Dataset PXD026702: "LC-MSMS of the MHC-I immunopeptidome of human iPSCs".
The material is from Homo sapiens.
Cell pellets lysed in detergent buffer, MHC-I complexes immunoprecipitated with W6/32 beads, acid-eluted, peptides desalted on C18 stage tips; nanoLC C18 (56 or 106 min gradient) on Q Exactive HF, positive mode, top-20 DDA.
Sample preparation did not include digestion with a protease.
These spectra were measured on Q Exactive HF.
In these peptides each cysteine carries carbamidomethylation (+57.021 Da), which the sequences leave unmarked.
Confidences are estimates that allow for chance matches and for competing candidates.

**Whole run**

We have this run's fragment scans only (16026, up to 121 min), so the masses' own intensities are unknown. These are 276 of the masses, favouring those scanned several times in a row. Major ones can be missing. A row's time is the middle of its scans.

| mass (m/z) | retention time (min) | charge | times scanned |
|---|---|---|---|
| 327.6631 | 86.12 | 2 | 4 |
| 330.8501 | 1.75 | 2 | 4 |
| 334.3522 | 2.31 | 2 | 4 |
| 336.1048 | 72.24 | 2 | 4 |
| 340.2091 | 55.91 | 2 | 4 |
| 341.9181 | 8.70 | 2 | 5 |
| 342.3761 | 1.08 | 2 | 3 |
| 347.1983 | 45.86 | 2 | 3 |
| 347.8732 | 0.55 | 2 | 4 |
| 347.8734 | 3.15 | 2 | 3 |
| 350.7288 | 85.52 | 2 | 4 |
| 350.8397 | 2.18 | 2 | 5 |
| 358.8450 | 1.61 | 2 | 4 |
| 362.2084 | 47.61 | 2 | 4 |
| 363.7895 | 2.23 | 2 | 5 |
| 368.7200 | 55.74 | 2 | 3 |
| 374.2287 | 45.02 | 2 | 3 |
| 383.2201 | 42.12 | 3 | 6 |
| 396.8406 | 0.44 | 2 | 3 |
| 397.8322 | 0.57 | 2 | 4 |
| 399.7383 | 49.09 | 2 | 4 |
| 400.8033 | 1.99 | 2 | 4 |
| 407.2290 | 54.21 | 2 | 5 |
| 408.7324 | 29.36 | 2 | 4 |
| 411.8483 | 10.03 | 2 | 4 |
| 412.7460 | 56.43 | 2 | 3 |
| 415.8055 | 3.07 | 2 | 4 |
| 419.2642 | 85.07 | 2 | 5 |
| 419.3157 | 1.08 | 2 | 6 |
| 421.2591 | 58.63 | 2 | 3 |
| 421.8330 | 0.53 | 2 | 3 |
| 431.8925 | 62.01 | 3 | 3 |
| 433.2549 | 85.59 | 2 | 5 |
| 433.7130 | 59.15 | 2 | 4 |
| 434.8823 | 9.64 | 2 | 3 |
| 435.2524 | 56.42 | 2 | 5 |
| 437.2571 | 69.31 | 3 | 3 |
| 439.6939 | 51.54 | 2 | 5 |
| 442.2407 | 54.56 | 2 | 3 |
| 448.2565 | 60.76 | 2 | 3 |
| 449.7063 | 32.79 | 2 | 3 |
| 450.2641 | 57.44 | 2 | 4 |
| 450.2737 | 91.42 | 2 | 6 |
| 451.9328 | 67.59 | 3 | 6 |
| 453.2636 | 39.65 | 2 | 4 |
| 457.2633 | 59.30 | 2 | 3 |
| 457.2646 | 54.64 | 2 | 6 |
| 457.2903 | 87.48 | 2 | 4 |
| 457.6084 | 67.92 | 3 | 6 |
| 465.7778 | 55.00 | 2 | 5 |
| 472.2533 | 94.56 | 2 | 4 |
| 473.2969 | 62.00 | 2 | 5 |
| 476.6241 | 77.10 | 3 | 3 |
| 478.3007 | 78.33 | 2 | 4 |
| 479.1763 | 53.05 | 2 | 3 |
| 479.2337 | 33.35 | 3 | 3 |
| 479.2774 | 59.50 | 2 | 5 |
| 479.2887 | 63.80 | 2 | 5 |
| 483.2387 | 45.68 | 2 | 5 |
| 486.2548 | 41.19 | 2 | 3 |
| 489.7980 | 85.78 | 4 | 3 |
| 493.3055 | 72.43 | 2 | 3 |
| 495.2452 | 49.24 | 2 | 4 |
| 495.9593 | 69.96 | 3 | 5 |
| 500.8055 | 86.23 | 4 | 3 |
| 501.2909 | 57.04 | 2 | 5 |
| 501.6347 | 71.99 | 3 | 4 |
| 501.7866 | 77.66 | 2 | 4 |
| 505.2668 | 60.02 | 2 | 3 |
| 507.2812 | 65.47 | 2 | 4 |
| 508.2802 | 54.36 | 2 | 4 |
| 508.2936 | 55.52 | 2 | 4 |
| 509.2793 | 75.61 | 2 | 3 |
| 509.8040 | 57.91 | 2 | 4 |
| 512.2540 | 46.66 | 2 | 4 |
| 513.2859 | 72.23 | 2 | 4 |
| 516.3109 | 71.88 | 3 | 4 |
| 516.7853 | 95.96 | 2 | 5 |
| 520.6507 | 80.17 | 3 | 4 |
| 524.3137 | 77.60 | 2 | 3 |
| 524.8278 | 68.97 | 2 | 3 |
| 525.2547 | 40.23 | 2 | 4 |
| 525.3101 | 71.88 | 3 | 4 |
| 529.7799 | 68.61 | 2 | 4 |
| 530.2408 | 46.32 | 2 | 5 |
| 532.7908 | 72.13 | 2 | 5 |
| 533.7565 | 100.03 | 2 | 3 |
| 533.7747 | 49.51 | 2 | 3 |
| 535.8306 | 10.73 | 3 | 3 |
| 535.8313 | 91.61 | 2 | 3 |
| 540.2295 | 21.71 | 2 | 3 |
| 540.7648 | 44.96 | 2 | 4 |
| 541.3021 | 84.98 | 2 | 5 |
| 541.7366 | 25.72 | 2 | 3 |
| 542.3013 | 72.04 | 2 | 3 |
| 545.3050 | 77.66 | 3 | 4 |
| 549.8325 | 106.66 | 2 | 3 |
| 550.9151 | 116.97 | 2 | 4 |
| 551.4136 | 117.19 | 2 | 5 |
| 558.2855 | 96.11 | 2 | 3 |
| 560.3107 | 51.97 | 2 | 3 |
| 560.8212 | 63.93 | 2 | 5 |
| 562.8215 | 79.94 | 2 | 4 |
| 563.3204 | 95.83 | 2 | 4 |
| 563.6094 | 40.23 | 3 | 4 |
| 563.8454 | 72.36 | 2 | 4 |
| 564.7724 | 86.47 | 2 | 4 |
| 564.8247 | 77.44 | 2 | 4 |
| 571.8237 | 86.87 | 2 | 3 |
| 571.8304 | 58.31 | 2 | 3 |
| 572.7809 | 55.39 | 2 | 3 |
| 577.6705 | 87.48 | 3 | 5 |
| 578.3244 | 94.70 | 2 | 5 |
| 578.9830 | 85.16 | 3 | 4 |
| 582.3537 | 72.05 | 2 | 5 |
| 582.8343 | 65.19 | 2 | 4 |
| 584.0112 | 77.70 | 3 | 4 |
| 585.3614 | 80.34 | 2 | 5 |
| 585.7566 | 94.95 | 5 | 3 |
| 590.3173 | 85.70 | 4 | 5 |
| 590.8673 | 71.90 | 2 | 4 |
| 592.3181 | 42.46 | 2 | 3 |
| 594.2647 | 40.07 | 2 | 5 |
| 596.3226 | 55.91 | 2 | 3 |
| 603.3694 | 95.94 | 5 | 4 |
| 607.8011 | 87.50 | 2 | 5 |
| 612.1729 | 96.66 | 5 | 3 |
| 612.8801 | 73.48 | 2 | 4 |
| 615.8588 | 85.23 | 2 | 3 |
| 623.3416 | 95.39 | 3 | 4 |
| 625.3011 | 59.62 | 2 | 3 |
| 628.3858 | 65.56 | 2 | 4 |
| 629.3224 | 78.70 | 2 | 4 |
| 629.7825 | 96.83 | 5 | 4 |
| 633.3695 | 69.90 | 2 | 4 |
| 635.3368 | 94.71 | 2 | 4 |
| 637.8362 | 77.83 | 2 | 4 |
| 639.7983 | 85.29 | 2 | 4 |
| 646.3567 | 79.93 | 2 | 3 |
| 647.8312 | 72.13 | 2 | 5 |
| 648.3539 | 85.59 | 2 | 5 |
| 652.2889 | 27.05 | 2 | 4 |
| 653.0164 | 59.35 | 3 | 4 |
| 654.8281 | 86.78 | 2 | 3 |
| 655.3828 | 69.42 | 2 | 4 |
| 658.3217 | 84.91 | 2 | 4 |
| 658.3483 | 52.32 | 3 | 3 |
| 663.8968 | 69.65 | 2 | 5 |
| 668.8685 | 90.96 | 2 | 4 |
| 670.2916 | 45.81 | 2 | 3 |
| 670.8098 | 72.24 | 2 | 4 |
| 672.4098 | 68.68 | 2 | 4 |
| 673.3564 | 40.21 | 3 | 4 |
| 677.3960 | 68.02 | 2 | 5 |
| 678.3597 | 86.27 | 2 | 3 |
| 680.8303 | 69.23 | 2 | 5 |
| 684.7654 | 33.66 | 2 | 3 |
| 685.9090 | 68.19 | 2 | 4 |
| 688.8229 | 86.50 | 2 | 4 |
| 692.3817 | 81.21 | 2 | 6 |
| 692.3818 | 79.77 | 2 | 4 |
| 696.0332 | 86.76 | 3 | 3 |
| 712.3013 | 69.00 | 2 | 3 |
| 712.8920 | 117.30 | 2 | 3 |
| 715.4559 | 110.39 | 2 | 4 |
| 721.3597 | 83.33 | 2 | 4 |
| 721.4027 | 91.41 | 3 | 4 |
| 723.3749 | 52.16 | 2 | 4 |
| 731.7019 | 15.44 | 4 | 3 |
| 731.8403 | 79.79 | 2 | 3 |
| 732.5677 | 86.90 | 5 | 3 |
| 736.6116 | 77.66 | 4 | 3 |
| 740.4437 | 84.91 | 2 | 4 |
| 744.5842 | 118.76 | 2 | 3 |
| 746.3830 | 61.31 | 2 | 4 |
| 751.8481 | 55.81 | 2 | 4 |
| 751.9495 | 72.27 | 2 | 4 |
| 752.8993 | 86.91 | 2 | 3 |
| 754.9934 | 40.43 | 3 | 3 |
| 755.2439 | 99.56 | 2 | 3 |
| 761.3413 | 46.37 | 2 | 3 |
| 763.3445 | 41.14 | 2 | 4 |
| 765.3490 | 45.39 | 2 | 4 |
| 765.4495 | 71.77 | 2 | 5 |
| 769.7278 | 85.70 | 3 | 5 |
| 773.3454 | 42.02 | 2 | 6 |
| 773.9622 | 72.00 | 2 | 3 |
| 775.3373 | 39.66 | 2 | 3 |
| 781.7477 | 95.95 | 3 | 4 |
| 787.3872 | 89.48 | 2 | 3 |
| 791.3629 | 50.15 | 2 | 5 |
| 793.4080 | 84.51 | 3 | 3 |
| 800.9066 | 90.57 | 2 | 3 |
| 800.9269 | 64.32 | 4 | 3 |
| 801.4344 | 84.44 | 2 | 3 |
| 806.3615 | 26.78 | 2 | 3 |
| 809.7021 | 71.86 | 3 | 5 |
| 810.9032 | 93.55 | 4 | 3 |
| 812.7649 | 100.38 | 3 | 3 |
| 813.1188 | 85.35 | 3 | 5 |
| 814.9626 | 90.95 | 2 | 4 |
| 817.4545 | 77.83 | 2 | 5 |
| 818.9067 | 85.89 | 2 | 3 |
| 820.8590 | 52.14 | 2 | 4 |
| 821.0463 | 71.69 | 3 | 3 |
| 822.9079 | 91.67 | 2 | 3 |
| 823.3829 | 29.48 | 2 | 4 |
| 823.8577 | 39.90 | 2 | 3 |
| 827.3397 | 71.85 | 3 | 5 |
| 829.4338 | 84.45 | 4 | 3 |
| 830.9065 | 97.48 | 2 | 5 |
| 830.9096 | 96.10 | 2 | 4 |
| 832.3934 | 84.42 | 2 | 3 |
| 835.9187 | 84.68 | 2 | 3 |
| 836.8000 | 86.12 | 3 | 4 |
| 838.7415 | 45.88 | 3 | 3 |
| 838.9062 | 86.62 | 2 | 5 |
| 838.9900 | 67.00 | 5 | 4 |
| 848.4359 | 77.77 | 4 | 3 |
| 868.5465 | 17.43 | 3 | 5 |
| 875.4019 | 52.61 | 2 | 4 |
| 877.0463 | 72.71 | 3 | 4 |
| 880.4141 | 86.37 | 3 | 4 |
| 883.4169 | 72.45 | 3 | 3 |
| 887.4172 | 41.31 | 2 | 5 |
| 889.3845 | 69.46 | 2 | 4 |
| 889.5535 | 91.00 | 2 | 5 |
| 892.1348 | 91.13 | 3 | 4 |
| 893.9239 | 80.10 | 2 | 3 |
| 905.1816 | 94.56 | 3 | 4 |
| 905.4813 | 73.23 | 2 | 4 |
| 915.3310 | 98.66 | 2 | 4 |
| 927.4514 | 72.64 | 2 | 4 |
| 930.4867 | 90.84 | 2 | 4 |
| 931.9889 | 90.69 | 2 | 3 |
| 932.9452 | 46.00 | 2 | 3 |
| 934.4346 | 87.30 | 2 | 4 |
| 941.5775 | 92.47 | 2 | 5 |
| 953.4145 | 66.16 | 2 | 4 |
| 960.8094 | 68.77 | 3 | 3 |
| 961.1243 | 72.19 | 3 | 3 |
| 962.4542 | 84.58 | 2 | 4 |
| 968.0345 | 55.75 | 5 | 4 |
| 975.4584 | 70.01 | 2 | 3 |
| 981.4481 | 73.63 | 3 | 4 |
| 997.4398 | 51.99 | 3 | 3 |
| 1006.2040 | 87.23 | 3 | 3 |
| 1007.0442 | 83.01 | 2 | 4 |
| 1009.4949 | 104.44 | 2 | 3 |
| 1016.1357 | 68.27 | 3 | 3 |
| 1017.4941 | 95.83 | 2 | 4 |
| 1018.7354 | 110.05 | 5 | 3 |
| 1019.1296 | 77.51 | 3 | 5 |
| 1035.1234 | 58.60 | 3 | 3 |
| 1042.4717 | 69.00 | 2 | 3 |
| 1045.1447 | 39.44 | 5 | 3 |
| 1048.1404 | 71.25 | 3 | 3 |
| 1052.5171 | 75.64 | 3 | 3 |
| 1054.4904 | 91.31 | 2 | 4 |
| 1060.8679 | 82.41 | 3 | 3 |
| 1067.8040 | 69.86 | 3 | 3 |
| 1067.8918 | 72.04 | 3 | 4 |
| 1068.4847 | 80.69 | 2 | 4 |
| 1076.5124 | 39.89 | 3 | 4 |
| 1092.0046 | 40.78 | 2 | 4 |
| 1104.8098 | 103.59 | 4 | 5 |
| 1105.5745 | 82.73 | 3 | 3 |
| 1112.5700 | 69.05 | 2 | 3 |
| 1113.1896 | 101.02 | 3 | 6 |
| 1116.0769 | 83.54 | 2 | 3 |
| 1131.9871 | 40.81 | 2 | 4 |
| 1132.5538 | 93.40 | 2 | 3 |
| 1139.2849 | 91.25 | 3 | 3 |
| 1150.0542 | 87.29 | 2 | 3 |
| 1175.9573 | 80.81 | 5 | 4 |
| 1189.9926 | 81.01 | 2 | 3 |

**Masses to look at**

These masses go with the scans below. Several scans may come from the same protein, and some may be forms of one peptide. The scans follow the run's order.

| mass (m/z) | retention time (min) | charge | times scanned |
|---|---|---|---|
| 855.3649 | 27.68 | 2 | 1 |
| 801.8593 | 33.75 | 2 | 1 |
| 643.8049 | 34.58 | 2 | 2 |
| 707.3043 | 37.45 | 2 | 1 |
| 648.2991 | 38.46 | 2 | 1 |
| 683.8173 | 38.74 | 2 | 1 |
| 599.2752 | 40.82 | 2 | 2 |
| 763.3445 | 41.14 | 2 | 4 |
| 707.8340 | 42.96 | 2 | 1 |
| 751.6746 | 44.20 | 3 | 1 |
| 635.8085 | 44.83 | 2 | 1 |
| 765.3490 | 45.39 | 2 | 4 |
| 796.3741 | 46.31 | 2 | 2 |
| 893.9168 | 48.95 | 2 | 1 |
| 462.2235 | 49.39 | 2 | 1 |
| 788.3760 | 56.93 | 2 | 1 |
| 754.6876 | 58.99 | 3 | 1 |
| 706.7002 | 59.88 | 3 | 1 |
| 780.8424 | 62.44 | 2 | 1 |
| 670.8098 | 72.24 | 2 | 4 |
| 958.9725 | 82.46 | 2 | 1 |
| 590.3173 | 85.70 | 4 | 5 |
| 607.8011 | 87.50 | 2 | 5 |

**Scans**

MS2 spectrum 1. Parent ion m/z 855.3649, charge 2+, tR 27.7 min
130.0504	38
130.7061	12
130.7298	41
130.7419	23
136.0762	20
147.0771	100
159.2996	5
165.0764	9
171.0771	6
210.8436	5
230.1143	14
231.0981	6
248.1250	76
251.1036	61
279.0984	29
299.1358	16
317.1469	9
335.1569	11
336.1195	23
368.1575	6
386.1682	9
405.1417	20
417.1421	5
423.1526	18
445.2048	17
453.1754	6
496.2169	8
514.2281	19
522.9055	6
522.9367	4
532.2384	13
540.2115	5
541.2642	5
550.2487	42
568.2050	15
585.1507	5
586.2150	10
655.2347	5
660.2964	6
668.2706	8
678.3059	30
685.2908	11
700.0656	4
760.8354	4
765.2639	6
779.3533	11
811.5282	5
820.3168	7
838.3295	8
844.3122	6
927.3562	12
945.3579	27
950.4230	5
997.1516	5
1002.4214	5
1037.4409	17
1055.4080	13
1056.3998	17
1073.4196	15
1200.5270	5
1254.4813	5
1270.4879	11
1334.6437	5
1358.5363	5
Interpreted peaks: nothing assigned
Putative IDs: unassigned

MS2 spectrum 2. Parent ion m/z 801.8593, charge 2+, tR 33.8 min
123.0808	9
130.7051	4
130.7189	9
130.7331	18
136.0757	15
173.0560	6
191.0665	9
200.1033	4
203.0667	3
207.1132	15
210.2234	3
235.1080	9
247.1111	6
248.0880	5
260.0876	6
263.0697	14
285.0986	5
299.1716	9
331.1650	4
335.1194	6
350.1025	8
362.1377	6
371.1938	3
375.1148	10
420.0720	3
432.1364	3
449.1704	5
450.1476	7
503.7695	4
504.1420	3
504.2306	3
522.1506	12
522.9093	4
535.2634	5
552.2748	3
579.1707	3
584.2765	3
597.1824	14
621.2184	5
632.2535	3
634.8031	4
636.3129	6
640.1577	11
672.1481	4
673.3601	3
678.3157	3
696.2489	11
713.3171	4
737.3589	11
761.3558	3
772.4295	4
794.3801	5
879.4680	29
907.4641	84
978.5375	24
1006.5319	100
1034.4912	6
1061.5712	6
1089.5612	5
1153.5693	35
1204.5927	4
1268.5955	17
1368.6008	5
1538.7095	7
Interpreted peaks:
ion	m/z
y2 +DG	191.07
y3 +G	248.09
y4 +S	335.12
y5 +D	450.15
y6 +M(ox)	597.18
y7 +V	696.25
y14	1368.60
b2 +YA	235.11
b5 +SGR	535.26
b6 +T	636.31
b7 +T	737.36
b8 +G	794.38
b9 +I	907.46
b10 +V	1006.53
b10++	503.77
b11 +M(ox)	1153.57
b12 +D	1268.60
b12++	634.80
b13++ +S	678.32
y2-H2O	173.06
y5-H2O	432.14
y6-H2O	579.17
y7-CH4SO	632.25
b12-CH4SO	1204.59
a2	207.11
a9	879.47
a10	978.54
internal DS	203.07
internal VM(ox)	247.11
internal DSG	260.09
internal M(ox)D	263.07
internal M(ox)DS	350.10
internal VM(ox)D	362.14
internal DSGD	375.11
internal VM(ox)DS	449.17
imm(Y)	136.08
Putative IDs:
1. YASGRTTGIVM(ox)DSGDG 99%

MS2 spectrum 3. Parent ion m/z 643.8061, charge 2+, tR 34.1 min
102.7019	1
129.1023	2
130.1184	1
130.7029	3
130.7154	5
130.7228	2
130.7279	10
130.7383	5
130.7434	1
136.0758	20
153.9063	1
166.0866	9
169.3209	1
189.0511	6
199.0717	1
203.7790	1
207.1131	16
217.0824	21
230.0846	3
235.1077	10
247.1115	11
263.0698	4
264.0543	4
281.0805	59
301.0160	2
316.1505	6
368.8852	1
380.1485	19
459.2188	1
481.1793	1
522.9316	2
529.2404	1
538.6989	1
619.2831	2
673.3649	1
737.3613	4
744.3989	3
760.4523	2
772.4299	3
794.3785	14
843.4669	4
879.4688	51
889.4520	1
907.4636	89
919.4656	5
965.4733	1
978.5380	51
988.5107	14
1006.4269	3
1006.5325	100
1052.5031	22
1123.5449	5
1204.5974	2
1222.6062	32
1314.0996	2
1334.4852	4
Relative to scan 2, this peptide measures about 316.11 Da lighter. The peaks in common include that scan's b2, b7, b8, b9 and b10. Shifted by that mass: that scan's y6 to 281.08 (y2 here), y7 to 380.15 (y3 here), y14 to 1052.50 (y10 here).
Interpreted peaks:
ion	m/z
y2 +M(ox)D	281.08
y3 +V	380.15
y9	965.47
y10 +S	1052.50
y11 +A	1123.54
b2 +YA	235.11
b7	737.36
b8 +G	794.38
b9 +I	907.46
b10 +V	1006.53
y2-CH4SO	217.08
y2-H2O	263.07
y3-CH4SO	316.15
y10-CH4SO	988.51
b6-NH3	619.28
b9-H2O	889.45
a2	207.11
a9	879.47
a10	978.54
internal VM(ox)	247.11
imm(Y)	136.08
Putative IDs:
1. YASGRTTGIVM(ox)D 99%

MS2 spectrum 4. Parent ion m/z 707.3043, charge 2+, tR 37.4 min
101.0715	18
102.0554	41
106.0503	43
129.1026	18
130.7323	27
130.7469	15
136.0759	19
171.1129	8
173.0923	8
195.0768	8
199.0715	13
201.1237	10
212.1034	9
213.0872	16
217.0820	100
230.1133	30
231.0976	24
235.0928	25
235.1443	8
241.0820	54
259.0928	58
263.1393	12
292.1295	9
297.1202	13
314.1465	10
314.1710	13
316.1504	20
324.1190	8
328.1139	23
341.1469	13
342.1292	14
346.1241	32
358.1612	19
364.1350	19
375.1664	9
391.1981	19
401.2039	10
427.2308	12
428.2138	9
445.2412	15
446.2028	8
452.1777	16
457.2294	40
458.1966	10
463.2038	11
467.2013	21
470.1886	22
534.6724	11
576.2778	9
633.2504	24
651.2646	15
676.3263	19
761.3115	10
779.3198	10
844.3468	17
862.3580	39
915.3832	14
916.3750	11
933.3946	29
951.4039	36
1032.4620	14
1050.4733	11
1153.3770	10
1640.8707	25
Interpreted peaks:
ion	m/z
y1 +S	106.05
y2 +E	235.09
y3 +E	364.14
y4 +V	463.20
b2 +EE	259.09
b5 +TQY	651.26
b6 +Q	779.32
b8 +TA	951.40
b9 +V	1050.47
y2-H2O	217.08
y3-H2O	346.12
b2-H2O	241.08
b3-H2O	342.13
b4-H2O	470.19
b5-H2O	633.25
b6-H2O	761.31
b7-H2O	862.36
b8-H2O	933.39
b9-H2O	1032.46
a1	102.06
a2	231.10
internal AV	171.11
internal TA	173.09
internal TQ-H2O	212.10
internal TQ	230.11
internal QY	292.13
internal VEE	358.16
internal TAVE	401.20
imm(Q)	101.07
imm(Y)	136.08
Putative IDs:
1. EETQYQTAVEES 99%

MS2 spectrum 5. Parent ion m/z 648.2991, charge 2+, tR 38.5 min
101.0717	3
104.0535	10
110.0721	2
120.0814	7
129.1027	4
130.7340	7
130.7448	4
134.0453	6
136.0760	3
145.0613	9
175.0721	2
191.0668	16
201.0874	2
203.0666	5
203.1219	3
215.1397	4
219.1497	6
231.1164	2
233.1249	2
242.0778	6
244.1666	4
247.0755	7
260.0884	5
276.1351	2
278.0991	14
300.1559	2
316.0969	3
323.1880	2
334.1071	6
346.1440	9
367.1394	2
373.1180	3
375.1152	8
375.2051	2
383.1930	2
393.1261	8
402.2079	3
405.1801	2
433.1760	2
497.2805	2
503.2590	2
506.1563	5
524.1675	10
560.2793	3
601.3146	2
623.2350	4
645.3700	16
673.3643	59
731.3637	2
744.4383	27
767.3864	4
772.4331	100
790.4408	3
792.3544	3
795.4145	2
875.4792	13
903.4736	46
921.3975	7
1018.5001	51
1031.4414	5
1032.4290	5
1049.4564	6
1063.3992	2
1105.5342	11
Interpreted peaks:
ion	m/z
y1 +D	134.05
y2 +G	191.07
y3 +S	278.10
y4 +D	393.13
y5 +M	524.17
y6 +V	623.24
b2 +SG	145.06
b4 +RT	402.21
b5 +T	503.26
b6 +G	560.28
b7 +I	673.36
b8 +V	772.43
b9 +M	903.47
b10 +D	1018.50
b11 +S	1105.53
y3-H2O	260.09
y4-H2O	375.12
y5-H2O	506.16
a7	645.37
a8	744.44
a9	875.48
internal DS-CO	175.07
internal DS	203.07
internal VM-CO	203.12
internal VM	231.12
internal MD	247.08
internal MDS-H2O	316.10
internal MDS	334.11
internal VMD	346.14
internal VMDS	433.18
imm(M)	104.05
Putative IDs:
1. SGRTTGIVMDSGD 99%

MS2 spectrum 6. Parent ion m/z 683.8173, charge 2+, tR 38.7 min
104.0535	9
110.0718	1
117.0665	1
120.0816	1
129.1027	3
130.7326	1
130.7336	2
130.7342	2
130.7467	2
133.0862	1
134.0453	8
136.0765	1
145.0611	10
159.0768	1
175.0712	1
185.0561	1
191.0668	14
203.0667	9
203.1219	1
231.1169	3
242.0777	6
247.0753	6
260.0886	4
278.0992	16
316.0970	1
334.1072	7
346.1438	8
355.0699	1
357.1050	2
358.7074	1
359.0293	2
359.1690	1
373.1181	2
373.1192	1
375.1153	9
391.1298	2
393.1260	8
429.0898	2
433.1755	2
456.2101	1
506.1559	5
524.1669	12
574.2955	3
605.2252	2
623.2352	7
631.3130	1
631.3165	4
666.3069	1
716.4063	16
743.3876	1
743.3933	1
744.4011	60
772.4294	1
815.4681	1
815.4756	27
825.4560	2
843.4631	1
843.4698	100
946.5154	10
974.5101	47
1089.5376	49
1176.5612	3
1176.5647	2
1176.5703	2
Against scan 5, this peptide measures about 71.04 Da heavier. Recurring here: scan 5's y1, y2, y3, y4, y5 and y6. Moved by the same mass: that scan's b5 to 574.30 (b6 here), b6 to 631.32 (b7 here), b7 to 744.40 (b8 here), b8 to 843.47 (b9 here), b9 to 974.51 (b10 here).
Interpreted peaks:
ion	m/z
y1 +D	134.05
y2 +G	191.07
y3 +S	278.10
y4 +D	393.13
y5 +M	524.17
y6 +V	623.24
b2 +AS	159.08
b6	574.30
b7 +G	631.32
b8 +I	744.40
b9 +V	843.47
b10 +M	974.51
b11 +D	1089.54
b12 +S	1176.57
y3-H2O	260.09
y4-H2O	375.12
y5-H2O	506.16
y6-H2O	605.23
b9-H2O	825.46
a8	716.41
a9	815.48
a10	946.52
internal SG-CO	117.07
internal SG	145.06
internal DS-CO	175.07
internal DS-H2O	185.06
internal DS	203.07
internal VM-CO	203.12
internal VM	231.12
internal MD	247.08
internal MDS-H2O	316.10
internal MDS	334.11
internal VMD	346.14
internal MDSG	391.13
internal VMDS	433.18
imm(M)	104.05
Putative IDs:
1. ASGRTTGIVMDSGD 99%

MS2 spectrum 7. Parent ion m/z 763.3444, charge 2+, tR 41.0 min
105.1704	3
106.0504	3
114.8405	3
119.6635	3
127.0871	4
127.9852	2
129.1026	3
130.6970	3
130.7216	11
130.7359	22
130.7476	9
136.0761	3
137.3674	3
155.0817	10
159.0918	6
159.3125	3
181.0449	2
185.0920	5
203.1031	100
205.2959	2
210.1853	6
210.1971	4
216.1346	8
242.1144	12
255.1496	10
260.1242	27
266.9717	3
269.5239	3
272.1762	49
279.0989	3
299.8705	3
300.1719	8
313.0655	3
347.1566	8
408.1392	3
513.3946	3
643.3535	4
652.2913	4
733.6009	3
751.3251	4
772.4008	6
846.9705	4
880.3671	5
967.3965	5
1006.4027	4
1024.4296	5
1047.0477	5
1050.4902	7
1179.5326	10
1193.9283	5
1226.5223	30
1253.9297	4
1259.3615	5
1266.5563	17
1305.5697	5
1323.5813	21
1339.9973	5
Interpreted peaks:
ion	m/z
y1 +S	106.05
y2 +P	203.10
y3 +G	260.12
y4 +S	347.16
y11	1226.52
b2 +WI	300.17
b5 +SKQ	643.35
b6 +E	772.40
b8 +YD	1050.49
b9 +E	1179.53
b10 +S	1266.56
b11 +G	1323.58
y2-H2O	185.09
y3-H2O	242.11
b11-H2O	1305.57
a2	272.18
internal GP-CO	127.09
internal GP	155.08
internal SK	216.13
internal YD	279.10
internal EYD	408.14
imm(Y)	136.08
imm(W)	159.09
Putative IDs:
1. WISKQEYDESGPS 99%

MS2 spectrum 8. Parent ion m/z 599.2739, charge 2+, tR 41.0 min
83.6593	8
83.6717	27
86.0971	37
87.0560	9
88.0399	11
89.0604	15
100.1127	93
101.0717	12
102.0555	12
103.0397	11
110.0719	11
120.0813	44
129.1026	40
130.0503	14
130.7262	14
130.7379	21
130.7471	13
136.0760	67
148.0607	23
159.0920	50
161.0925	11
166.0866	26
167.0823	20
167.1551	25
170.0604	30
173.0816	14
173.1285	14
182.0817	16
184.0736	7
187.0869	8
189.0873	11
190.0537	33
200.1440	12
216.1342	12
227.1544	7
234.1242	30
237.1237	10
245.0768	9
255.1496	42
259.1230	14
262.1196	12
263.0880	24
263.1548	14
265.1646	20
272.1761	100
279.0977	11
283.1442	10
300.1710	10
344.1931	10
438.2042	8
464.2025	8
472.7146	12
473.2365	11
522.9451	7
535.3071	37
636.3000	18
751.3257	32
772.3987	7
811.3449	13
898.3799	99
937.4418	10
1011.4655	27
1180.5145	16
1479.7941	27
Against scan 7, the neutral mass is about 328.14 Da lighter. Recurring here: that scan's b2 and b6. Moved by the same mass: that scan's y11 to 898.38 (y7 here).
Interpreted peaks:
ion	m/z
y1 +E	148.06
y2 +D	263.09
y6	811.34
y7 +S	898.38
y8 +I	1011.47
b2 +WI	300.17
b6	772.40
y1-H2O	130.05
y2-H2O	245.08
a2	272.18
internal SKQ	344.19
internal SKQE	473.24
imm(L/I)	86.10
imm(D)	88.04
imm(Q)	101.07
imm(E)	102.06
imm(Y)	136.08
imm(W)	159.09
Putative IDs:
1. WISKQEYDE 99%

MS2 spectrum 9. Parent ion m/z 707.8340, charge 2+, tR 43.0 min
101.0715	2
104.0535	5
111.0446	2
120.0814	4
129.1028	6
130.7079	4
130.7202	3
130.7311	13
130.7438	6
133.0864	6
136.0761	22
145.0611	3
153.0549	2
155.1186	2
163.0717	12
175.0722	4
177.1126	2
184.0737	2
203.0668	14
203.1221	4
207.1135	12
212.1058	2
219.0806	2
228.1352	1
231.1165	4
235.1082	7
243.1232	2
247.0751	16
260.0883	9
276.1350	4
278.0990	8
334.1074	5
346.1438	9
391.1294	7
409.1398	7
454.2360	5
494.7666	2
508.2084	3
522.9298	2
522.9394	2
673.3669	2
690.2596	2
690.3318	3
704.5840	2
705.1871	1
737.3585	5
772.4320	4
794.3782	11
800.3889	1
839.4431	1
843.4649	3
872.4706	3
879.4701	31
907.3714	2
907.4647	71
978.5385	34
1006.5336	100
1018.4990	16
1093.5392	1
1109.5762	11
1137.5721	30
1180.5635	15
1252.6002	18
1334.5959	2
Compared with scan 3, this peptide measures about 128.06 Da heavier. Shared peaks include scan 3's b2, b7, b8, b9 and b10. Moved by the same mass: scan 3's y2 to 409.14 (y4 here), y3 to 508.21 (y5 here), y9 to 1093.54 (y11 here), y10 to 1180.56 (y12 here).
Interpreted peaks:
ion	m/z
y2 +SG	163.07
y3 +D	278.10
y4 +M	409.14
y5 +V	508.21
y11	1093.54
y12 +S	1180.56
b2 +YA	235.11
b7	737.36
b8 +G	794.38
b9 +I	907.46
b9++	454.24
b10 +V	1006.53
b11 +M	1137.57
b12 +D	1252.60
y2-H2O	145.06
y3-H2O	260.09
y4-H2O	391.13
y10-H2O	1018.50
b10-H2O++	494.77
a2	207.11
a9	879.47
a10	978.54
a11	1109.58
internal DS-CO	175.07
internal DS	203.07
internal VM-CO	203.12
internal MD-CO	219.08
internal VM	231.12
internal MD	247.08
internal MDS	334.11
internal VMD	346.14
imm(M)	104.05
imm(Y)	136.08
Putative IDs:
1. YASGRTTGIVMDSG 99%

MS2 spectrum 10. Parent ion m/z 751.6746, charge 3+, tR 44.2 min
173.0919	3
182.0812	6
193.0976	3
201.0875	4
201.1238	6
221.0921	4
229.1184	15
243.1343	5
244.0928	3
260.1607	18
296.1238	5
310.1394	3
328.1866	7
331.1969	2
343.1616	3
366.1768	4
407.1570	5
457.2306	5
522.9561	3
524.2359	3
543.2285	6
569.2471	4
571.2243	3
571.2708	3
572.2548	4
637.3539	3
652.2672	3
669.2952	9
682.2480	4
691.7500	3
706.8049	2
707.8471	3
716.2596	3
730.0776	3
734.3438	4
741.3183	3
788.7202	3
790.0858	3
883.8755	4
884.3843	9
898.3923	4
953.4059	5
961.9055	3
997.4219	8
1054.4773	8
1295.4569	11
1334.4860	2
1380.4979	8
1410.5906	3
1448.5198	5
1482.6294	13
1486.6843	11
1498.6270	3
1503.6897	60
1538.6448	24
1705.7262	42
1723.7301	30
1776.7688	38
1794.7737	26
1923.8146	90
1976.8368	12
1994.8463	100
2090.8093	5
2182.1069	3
Interpreted peaks:
ion	m/z
y2 +LQ	260.16
y3 +A	331.20
b2 +VE	229.12
b3 +H	366.18
b13	1410.59
b14++ +A	741.32
b15 +G	1538.64
b19++	961.91
b20++ +A	997.42
y2-NH3	243.13
a2	201.12
Putative IDs:
1. VEHGFETASHEGEAGPSAEALQ 90%

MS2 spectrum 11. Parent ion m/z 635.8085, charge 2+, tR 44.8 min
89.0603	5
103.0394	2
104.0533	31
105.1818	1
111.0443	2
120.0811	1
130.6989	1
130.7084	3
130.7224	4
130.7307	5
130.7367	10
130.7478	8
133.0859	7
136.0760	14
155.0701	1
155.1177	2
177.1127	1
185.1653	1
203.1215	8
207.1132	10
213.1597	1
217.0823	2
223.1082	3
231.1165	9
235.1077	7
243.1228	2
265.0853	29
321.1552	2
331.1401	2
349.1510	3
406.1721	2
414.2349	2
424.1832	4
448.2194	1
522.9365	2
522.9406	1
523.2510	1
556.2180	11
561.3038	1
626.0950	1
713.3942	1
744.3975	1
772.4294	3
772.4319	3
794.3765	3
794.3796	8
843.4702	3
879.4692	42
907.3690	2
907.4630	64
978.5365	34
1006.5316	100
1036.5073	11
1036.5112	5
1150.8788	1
Relative to scan 3, this peptide measures about 16.00 Da lighter. Shared peaks include that scan's b2, b8, b9 and b10. Moved by the same mass: that scan's y2 to 265.09, y10 to 1036.51.
Interpreted peaks:
ion	m/z
y2 +MD	265.09
y10	1036.51
b2 +YA	235.11
b8	794.38
b9 +I	907.46
b10 +V	1006.53
a2	207.11
a9	879.47
a10	978.54
internal IV-CO	185.17
internal VM-CO	203.12
internal IV	213.16
internal VM	231.12
imm(M)	104.05
imm(Y)	136.08
Putative IDs:
1. YASGRTTGIVMD 90%

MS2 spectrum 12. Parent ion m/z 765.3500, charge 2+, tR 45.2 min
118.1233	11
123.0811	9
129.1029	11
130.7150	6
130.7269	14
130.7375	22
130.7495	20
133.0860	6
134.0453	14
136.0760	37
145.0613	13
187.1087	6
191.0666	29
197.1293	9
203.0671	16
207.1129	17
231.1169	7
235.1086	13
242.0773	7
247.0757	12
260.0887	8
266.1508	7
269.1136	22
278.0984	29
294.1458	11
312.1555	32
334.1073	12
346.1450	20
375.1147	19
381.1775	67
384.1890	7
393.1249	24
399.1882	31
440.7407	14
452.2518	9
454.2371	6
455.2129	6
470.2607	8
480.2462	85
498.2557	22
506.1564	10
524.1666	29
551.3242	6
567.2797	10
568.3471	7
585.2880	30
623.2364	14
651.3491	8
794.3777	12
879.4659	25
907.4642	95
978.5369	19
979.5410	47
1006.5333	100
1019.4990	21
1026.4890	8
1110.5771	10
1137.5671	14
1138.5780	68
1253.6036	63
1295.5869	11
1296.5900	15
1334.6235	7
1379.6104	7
Against scan 9, this peptide measures about 115.03 Da heavier. The peaks in common include scan 9's b2, b8, b9, b9++, b10 and b11. Moved by the same mass: scan 9's y2 to 278.10 (y3 here), y3 to 393.12 (y4 here), y4 to 524.17 (y5 here), y5 to 623.24 (y6 here), y12 to 1295.59 (y13 here).
Interpreted peaks:
ion	m/z
y1 +D	134.05
y2 +G	191.07
y3 +S	278.10
y4 +D	393.12
y5 +M	524.17
y6 +V	623.24
y13	1295.59
b2 +YA	235.11
b8	794.38
b9 +I	907.46
b9++	454.24
b10 +V	1006.53
b11 +M	1137.57
y3-H2O	260.09
y4-H2O	375.11
y5-H2O	506.16
b14-NH3	1379.61
a2	207.11
a3	294.15
a9	879.47
a10	978.54
internal MDS	334.11
internal VMD	346.15
imm(Y)	136.08
y13 isotope	1296.59
Putative IDs:
1. YASGRTTGIVMDSGD 99%

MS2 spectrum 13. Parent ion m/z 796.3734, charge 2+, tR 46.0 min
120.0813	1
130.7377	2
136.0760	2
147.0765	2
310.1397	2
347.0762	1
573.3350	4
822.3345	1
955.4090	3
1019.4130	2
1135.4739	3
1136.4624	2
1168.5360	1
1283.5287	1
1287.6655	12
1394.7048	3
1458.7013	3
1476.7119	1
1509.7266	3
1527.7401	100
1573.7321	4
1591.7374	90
Interpreted peaks:
ion	m/z
y5	573.34
y11	1287.67
b8	1019.41
b12	1458.70
b8-CH4SO	955.41
b10-CH4SO	1168.54
b12-CH4SO	1394.70
precursor	1591.74
Putative IDs:
1. (ac)-M(ox)DSEVQRDGRILD 90%

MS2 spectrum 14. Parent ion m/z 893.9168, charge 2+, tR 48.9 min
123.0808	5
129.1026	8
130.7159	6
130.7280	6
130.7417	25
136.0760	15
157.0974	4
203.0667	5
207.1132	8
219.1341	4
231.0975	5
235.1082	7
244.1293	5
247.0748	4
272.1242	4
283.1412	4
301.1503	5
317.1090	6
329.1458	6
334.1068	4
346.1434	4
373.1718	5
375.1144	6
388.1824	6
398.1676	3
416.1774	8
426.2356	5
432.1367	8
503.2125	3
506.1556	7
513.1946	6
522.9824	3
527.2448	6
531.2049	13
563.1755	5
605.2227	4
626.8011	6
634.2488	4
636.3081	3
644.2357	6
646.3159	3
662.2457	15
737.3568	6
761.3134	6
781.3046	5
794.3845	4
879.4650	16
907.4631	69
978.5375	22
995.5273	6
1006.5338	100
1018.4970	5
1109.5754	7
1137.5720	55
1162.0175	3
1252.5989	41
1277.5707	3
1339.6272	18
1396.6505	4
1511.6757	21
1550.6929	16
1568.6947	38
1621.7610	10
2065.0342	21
Relative to scan 12, this peptide measures about 257.13 Da heavier. The peaks in common include scan 12's b2, b8, b9, b10 and b11. Shifted by that mass: scan 12's y5 to 781.30 (y8 here).
Interpreted peaks:
ion	m/z
y2 +VT	219.13
y8	781.30
b2 +YA	235.11
b6	636.31
b7 +T	737.36
b8 +G	794.38
b9 +I	907.46
b10 +V	1006.53
b11 +M	1137.57
b12 +D	1252.60
b12++	626.80
b13 +S	1339.63
b14 +G	1396.65
b15 +D	1511.68
b16 +G	1568.69
y4-H2O	373.17
b16-H2O	1550.69
a2	207.11
a9	879.47
a10	978.54
a11	1109.58
internal GV-CO	129.10
internal GV	157.10
internal DS	203.07
internal MD	247.07
internal DGV	272.12
internal SGDG	317.11
internal GDGV	329.15
internal MDS	334.11
internal VMD	346.14
internal DSGD	375.11
imm(Y)	136.08
Putative IDs:
1. YASGRTTGIVMDSGDGVT 99%

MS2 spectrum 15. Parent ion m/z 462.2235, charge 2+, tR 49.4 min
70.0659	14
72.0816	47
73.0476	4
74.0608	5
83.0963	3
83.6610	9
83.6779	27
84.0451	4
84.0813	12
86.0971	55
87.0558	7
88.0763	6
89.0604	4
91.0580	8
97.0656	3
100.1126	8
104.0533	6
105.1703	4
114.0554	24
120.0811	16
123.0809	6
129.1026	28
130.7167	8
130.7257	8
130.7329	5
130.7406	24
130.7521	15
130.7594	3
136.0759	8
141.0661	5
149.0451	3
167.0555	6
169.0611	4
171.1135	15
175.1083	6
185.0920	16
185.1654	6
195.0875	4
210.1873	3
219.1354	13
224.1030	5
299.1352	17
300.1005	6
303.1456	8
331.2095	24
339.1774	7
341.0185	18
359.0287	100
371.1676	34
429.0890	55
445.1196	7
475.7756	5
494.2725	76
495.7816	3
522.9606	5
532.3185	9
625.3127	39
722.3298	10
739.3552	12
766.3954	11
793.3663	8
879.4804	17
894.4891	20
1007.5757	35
Interpreted peaks:
ion	m/z
y2 +VG	175.11
y3 +R	331.21
y4 +Y	494.27
y5 +M	625.31
y6 +N	739.36
b1 +(ac)-A	114.06
b2 +A	185.09
b3 +N	299.14
y6-NH3	722.33
y7-NH3	793.37
imm(V)	72.08
imm(N)	87.06
imm(M)	104.05
imm(Y)	136.08
Putative IDs:
1. (ac)-AANMYRVG 99%

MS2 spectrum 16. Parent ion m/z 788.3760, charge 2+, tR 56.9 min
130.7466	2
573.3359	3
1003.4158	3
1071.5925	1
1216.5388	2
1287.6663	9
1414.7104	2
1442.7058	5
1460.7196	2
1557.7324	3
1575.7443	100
Compared with scan 13, the neutral mass is about 15.99 Da lighter. Shared peaks include that scan's y5 and y11. Moved by the same mass: that scan's b8 to 1003.42, b12 to 1442.71.
Interpreted peaks:
ion	m/z
y5	573.34
y9	1071.59
y11 +SE	1287.67
b8	1003.42
b10 +GR	1216.54
b12 +IL	1442.71
a12	1414.71
precursor	1575.74
Putative IDs:
1. (ac)-MDSEVQRDGRILD 90%

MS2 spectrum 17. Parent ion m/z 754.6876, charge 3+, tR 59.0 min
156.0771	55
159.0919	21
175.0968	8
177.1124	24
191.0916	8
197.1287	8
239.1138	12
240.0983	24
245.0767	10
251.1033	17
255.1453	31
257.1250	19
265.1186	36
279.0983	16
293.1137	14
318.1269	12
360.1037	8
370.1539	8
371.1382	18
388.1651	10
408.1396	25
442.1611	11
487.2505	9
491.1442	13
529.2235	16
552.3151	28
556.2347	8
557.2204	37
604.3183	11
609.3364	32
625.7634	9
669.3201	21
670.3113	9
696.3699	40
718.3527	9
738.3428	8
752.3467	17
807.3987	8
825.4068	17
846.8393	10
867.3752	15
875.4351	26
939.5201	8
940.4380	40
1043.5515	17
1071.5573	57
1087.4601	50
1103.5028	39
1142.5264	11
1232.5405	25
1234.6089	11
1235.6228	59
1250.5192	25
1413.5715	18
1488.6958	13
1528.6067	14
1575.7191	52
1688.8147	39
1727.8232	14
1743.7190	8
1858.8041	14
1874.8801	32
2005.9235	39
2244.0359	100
Interpreted peaks:
ion	m/z
y1 +H	156.08
y2 +V	255.15
y5 +PSI	552.32
y6 +G	609.34
y7 +S	696.37
y8 +E	825.41
y9 +D	940.44
y10 +Y	1103.50
y11 +E	1232.54
y13 +KQ	1488.70
y14 +S	1575.72
y15 +I	1688.81
y16 +W	1874.88
y17 +M	2005.92
b2 +QQ	257.13
b3 +M	388.17
y8-H2O	807.40
b2-H2O	239.11
b2-NH3	240.10
b3-H2O	370.15
b3-NH3	371.14
b4-H2O	556.23
b4-NH3	557.22
b5-H2O	669.32
b9-NH3	1142.53
internal DE	245.08
internal YD-CO	251.10
internal EY-CO	265.12
internal YD	279.10
internal EY	293.11
internal MW	318.13
internal EYD	408.14
imm(W)	159.09
Putative IDs:
1. QQMWISKQEYDESGPSIVH 99%

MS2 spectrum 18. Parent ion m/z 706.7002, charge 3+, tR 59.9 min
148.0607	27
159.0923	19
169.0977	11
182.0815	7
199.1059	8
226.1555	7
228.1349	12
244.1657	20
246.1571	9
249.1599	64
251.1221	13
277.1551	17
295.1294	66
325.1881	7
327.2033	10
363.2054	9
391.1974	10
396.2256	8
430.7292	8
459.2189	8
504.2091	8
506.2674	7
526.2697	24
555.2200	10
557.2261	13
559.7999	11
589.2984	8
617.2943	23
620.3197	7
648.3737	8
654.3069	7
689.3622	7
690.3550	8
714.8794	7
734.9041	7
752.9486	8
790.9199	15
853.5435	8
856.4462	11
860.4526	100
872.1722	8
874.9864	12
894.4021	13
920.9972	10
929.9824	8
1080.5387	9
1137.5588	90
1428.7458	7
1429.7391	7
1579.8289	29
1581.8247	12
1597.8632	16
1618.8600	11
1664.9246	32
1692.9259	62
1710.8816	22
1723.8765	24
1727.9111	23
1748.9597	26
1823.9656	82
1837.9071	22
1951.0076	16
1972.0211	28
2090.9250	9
Interpreted peaks:
ion	m/z
y1 +E	148.06
y2 +F	295.13
b2 +AP	169.10
b4 +LN	396.23
b14	1579.83
b15 +I	1692.93
b16 +M	1823.97
a15	1664.92
internal PLN	325.19
Putative IDs:
1. APLNPKANREKMTQIMFE 90%
Likely interfering peptide: YLGGYPDYGAIPK (2+, m/z 707.36): y2 244.17, b2 277.16, b4 391.20, y6 648.37, y8 860.45, y10 1080.54, y11 1137.56

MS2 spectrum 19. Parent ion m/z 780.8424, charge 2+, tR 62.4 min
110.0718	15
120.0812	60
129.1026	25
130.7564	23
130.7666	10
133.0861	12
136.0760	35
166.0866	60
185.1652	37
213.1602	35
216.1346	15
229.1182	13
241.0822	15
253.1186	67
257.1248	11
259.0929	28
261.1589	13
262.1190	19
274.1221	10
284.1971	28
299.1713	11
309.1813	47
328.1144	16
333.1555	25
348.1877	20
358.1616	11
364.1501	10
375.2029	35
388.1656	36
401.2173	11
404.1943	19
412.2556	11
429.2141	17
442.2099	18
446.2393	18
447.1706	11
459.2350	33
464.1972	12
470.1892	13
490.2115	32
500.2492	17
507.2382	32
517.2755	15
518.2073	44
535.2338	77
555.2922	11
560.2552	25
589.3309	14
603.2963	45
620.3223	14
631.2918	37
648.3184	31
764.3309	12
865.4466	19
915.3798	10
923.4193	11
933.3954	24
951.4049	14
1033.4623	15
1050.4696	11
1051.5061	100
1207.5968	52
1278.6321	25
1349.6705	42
Relative to scan 4, this peptide measures about 147.08 Da heavier. Recurring here: that scan's b2, b8 and b9. Moved by the same mass: scan 4's y1 to 253.12 (y2 here).
Interpreted peaks:
ion	m/z
y1 +F	166.09
y2 +S	253.12
b2 +EE	259.09
b8	951.40
b9 +V	1050.47
y3-H2O	364.15
b2-H2O	241.08
b4-H2O	470.19
b8-H2O	933.40
internal VEE	358.16
imm(F)	120.08
imm(Y)	136.08
Putative IDs:
1. EETQYQTAVEESF 90%
Likely interfering peptide: IVAAGVGEFEAGISKN (2+, m/z 781.42): b2 213.16, b3 284.20, y3 348.19, b5 412.26, y6 589.33, y8 865.45, y10 1051.51, y12 1207.60, y13 1278.63, y14 1349.67

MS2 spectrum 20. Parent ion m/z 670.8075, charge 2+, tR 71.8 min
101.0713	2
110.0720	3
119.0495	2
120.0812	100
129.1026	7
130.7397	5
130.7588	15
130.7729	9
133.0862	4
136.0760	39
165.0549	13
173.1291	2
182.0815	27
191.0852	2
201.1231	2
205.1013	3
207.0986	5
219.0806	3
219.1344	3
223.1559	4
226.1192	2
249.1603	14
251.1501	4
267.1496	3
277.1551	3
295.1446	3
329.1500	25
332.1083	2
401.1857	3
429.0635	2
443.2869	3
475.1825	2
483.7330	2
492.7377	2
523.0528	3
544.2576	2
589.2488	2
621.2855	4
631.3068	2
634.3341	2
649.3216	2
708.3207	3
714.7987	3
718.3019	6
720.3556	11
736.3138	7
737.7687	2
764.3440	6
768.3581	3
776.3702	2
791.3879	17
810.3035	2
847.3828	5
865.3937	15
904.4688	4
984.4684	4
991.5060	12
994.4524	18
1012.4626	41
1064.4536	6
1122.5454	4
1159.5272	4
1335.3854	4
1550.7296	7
Interpreted peaks:
ion	m/z
y1 +Y	182.08
y2 +F	329.15
y8	1064.45
b2 +YL	277.16
b5 +DKE	649.32
b6 +D	764.34
b7 +T	865.39
b8 +F	1012.46
b9 +F	1159.53
b5-H2O	631.31
b7-H2O	847.38
b8-H2O	994.45
a2	249.16
a8	984.47
internal FF-CO	267.15
internal FF	295.14
imm(F)	120.08
imm(Y)	136.08
Putative IDs:
1. YLDKEDTFFY 99%

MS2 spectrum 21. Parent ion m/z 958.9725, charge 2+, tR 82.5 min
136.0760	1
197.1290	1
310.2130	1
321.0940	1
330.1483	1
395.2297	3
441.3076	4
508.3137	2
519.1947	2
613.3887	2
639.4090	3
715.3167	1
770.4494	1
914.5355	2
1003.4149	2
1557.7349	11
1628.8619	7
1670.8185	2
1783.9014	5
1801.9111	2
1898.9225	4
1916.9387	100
Compared with scan 16, the neutral mass is about 341.19 Da heavier. Recurring here: scan 16's b8. Shifted by that mass: scan 16's b10 to 1557.73 (b13 here), b12 to 1783.90 (b15 here), y5 to 914.54 (y8 here), y11 to 1628.86 (y14 here).
Interpreted peaks:
ion	m/z
y8	914.54
y14	1628.86
b8	1003.41
b13	1557.73
b14 +L	1670.82
b15 +I	1783.90
precursor	1916.94
Putative IDs:
1. (ac)-MDSEVQRDGRILDLID 90%

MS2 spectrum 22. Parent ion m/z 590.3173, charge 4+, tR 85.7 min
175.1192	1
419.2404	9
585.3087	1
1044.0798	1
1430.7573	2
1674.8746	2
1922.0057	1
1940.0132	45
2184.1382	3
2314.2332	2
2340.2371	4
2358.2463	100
Interpreted peaks:
ion	m/z
y1 +R	175.12
y3 +PF	419.24
y12	1430.76
y14 +PF	1674.87
b4	585.31
b16	1940.01
b18 +PF	2184.14
b16-H2O	1922.01
precursor	2358.25
Putative IDs:
1. (ac)-TERRVPFSLLRGPSWDPFR 90%

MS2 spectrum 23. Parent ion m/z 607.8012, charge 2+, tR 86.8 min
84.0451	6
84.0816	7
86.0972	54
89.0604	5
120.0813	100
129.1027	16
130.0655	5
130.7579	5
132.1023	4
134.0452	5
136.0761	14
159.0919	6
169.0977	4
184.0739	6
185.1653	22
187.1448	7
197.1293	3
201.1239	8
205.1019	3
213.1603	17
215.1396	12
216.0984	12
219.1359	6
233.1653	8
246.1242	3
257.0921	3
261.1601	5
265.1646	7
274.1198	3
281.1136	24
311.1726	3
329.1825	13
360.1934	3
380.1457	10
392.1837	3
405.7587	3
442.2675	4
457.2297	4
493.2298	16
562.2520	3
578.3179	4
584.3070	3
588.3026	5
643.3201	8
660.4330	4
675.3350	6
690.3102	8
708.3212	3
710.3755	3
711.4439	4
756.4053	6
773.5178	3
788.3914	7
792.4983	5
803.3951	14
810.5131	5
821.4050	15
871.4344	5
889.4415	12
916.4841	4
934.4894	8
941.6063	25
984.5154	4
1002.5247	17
Interpreted peaks:
ion	m/z
y1 +D	134.05
y2 +F	281.11
b2 +IT	215.14
b4 +YD	493.23
b7 +ISQ	821.41
b8 +L	934.49
b2-H2O	197.13
b3-H2O	360.19
b5-H2O	588.30
b6-H2O	675.34
b7-H2O	803.40
b8-H2O	916.48
a2	187.14
internal IS	201.12
internal SQ	216.10
internal LF-CO	233.17
internal LF	261.16
internal ISQ-H2O	311.17
internal ISQ	329.18
internal TYD	380.15
internal YDI	392.18
internal ISQL	442.27
imm(Q-NH3)	84.05
imm(L/I)	86.10
imm(F)	120.08
imm(Y)	136.08
Putative IDs:
1. ITYDISQLFD 90%

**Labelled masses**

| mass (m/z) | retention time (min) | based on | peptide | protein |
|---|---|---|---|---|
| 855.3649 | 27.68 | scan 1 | unknown | - |
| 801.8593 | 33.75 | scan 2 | YASGRTTGIVM(ox)DSGDG | ACTG1 (or a close relative) |
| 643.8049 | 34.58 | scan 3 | YASGRTTGIVM(ox)D | ACTG1 (or a close relative) |
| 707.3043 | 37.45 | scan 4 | EETQYQTAVEES | RNF138 |
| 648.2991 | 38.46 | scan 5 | SGRTTGIVMDSGD | ACTG1 (or a close relative) |
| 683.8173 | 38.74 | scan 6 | ASGRTTGIVMDSGD | ACTG1 (or a close relative) |
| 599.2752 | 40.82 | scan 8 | WISKQEYDE | ACTG1 (or a close relative) |
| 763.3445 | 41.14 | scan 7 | WISKQEYDESGPS | ACTG1 (or a close relative) |
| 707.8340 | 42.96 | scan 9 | YASGRTTGIVMDSG | ACTG1 (or a close relative) |
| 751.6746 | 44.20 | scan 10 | VEHGFETASHEGEAGPSAEALQ | NACC1 |
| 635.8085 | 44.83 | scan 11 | YASGRTTGIVMD | ACTG1 (or a close relative) |
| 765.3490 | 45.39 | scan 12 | YASGRTTGIVMDSGD | ACTG1 (or a close relative) |
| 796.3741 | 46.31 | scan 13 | (ac)-M(ox)DSEVQRDGRILD | ANAPC13 |
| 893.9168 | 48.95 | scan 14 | YASGRTTGIVMDSGDGVT | ACTG1 (or a close relative) |
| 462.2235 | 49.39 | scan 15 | (ac)-AANMYRVG | MTA3 (or a close relative) |
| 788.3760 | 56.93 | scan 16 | (ac)-MDSEVQRDGRILD | ANAPC13 |
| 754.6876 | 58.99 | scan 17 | QQMWISKQEYDESGPSIVH | ACTG1 (or a close relative) |
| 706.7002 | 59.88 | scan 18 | APLNPKANREKMTQIMFE | ACTG1 (or a close relative) |
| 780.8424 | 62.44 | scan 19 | EETQYQTAVEESF | RNF138 |
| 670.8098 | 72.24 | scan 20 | YLDKEDTFFY | MTA3 |
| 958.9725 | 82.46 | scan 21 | (ac)-MDSEVQRDGRILDLID | ANAPC13 |
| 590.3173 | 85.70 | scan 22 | (ac)-TERRVPFSLLRGPSWDPFR | HSPB1 |
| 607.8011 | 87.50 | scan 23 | ITYDISQLFD | - |

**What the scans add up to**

- Scans 2, 3, 5, 6, 7, 8, 9, 11, 12, 14, 17 and 18: 11 peptides of Actin, cytoplasmic 2 (ACTG1, P63261). These scans cover residues 108-125, 143-160 and 353-371 of its 375 residues. Each could also come from a close relative.
- Scans 4 and 19: 2 peptides of E3 ubiquitin-protein ligase RNF138 (RNF138, Q8WVD3). These scans cover residues 229-241 of its 245 residues.
- Scans 13, 16 and 21: 2 peptides of Anaphase-promoting complex subunit 13 (ANAPC13, Q9BS18). These scans cover residues 1-16 of its 74 residues.
- Scans 15 and 20: 2 peptides of Metastasis-associated protein MTA3 (MTA3, Q9BTC8). These scans cover residues 2-9 and 123-132 of its 594 residues. 1 of the peptides could also come from a close relative.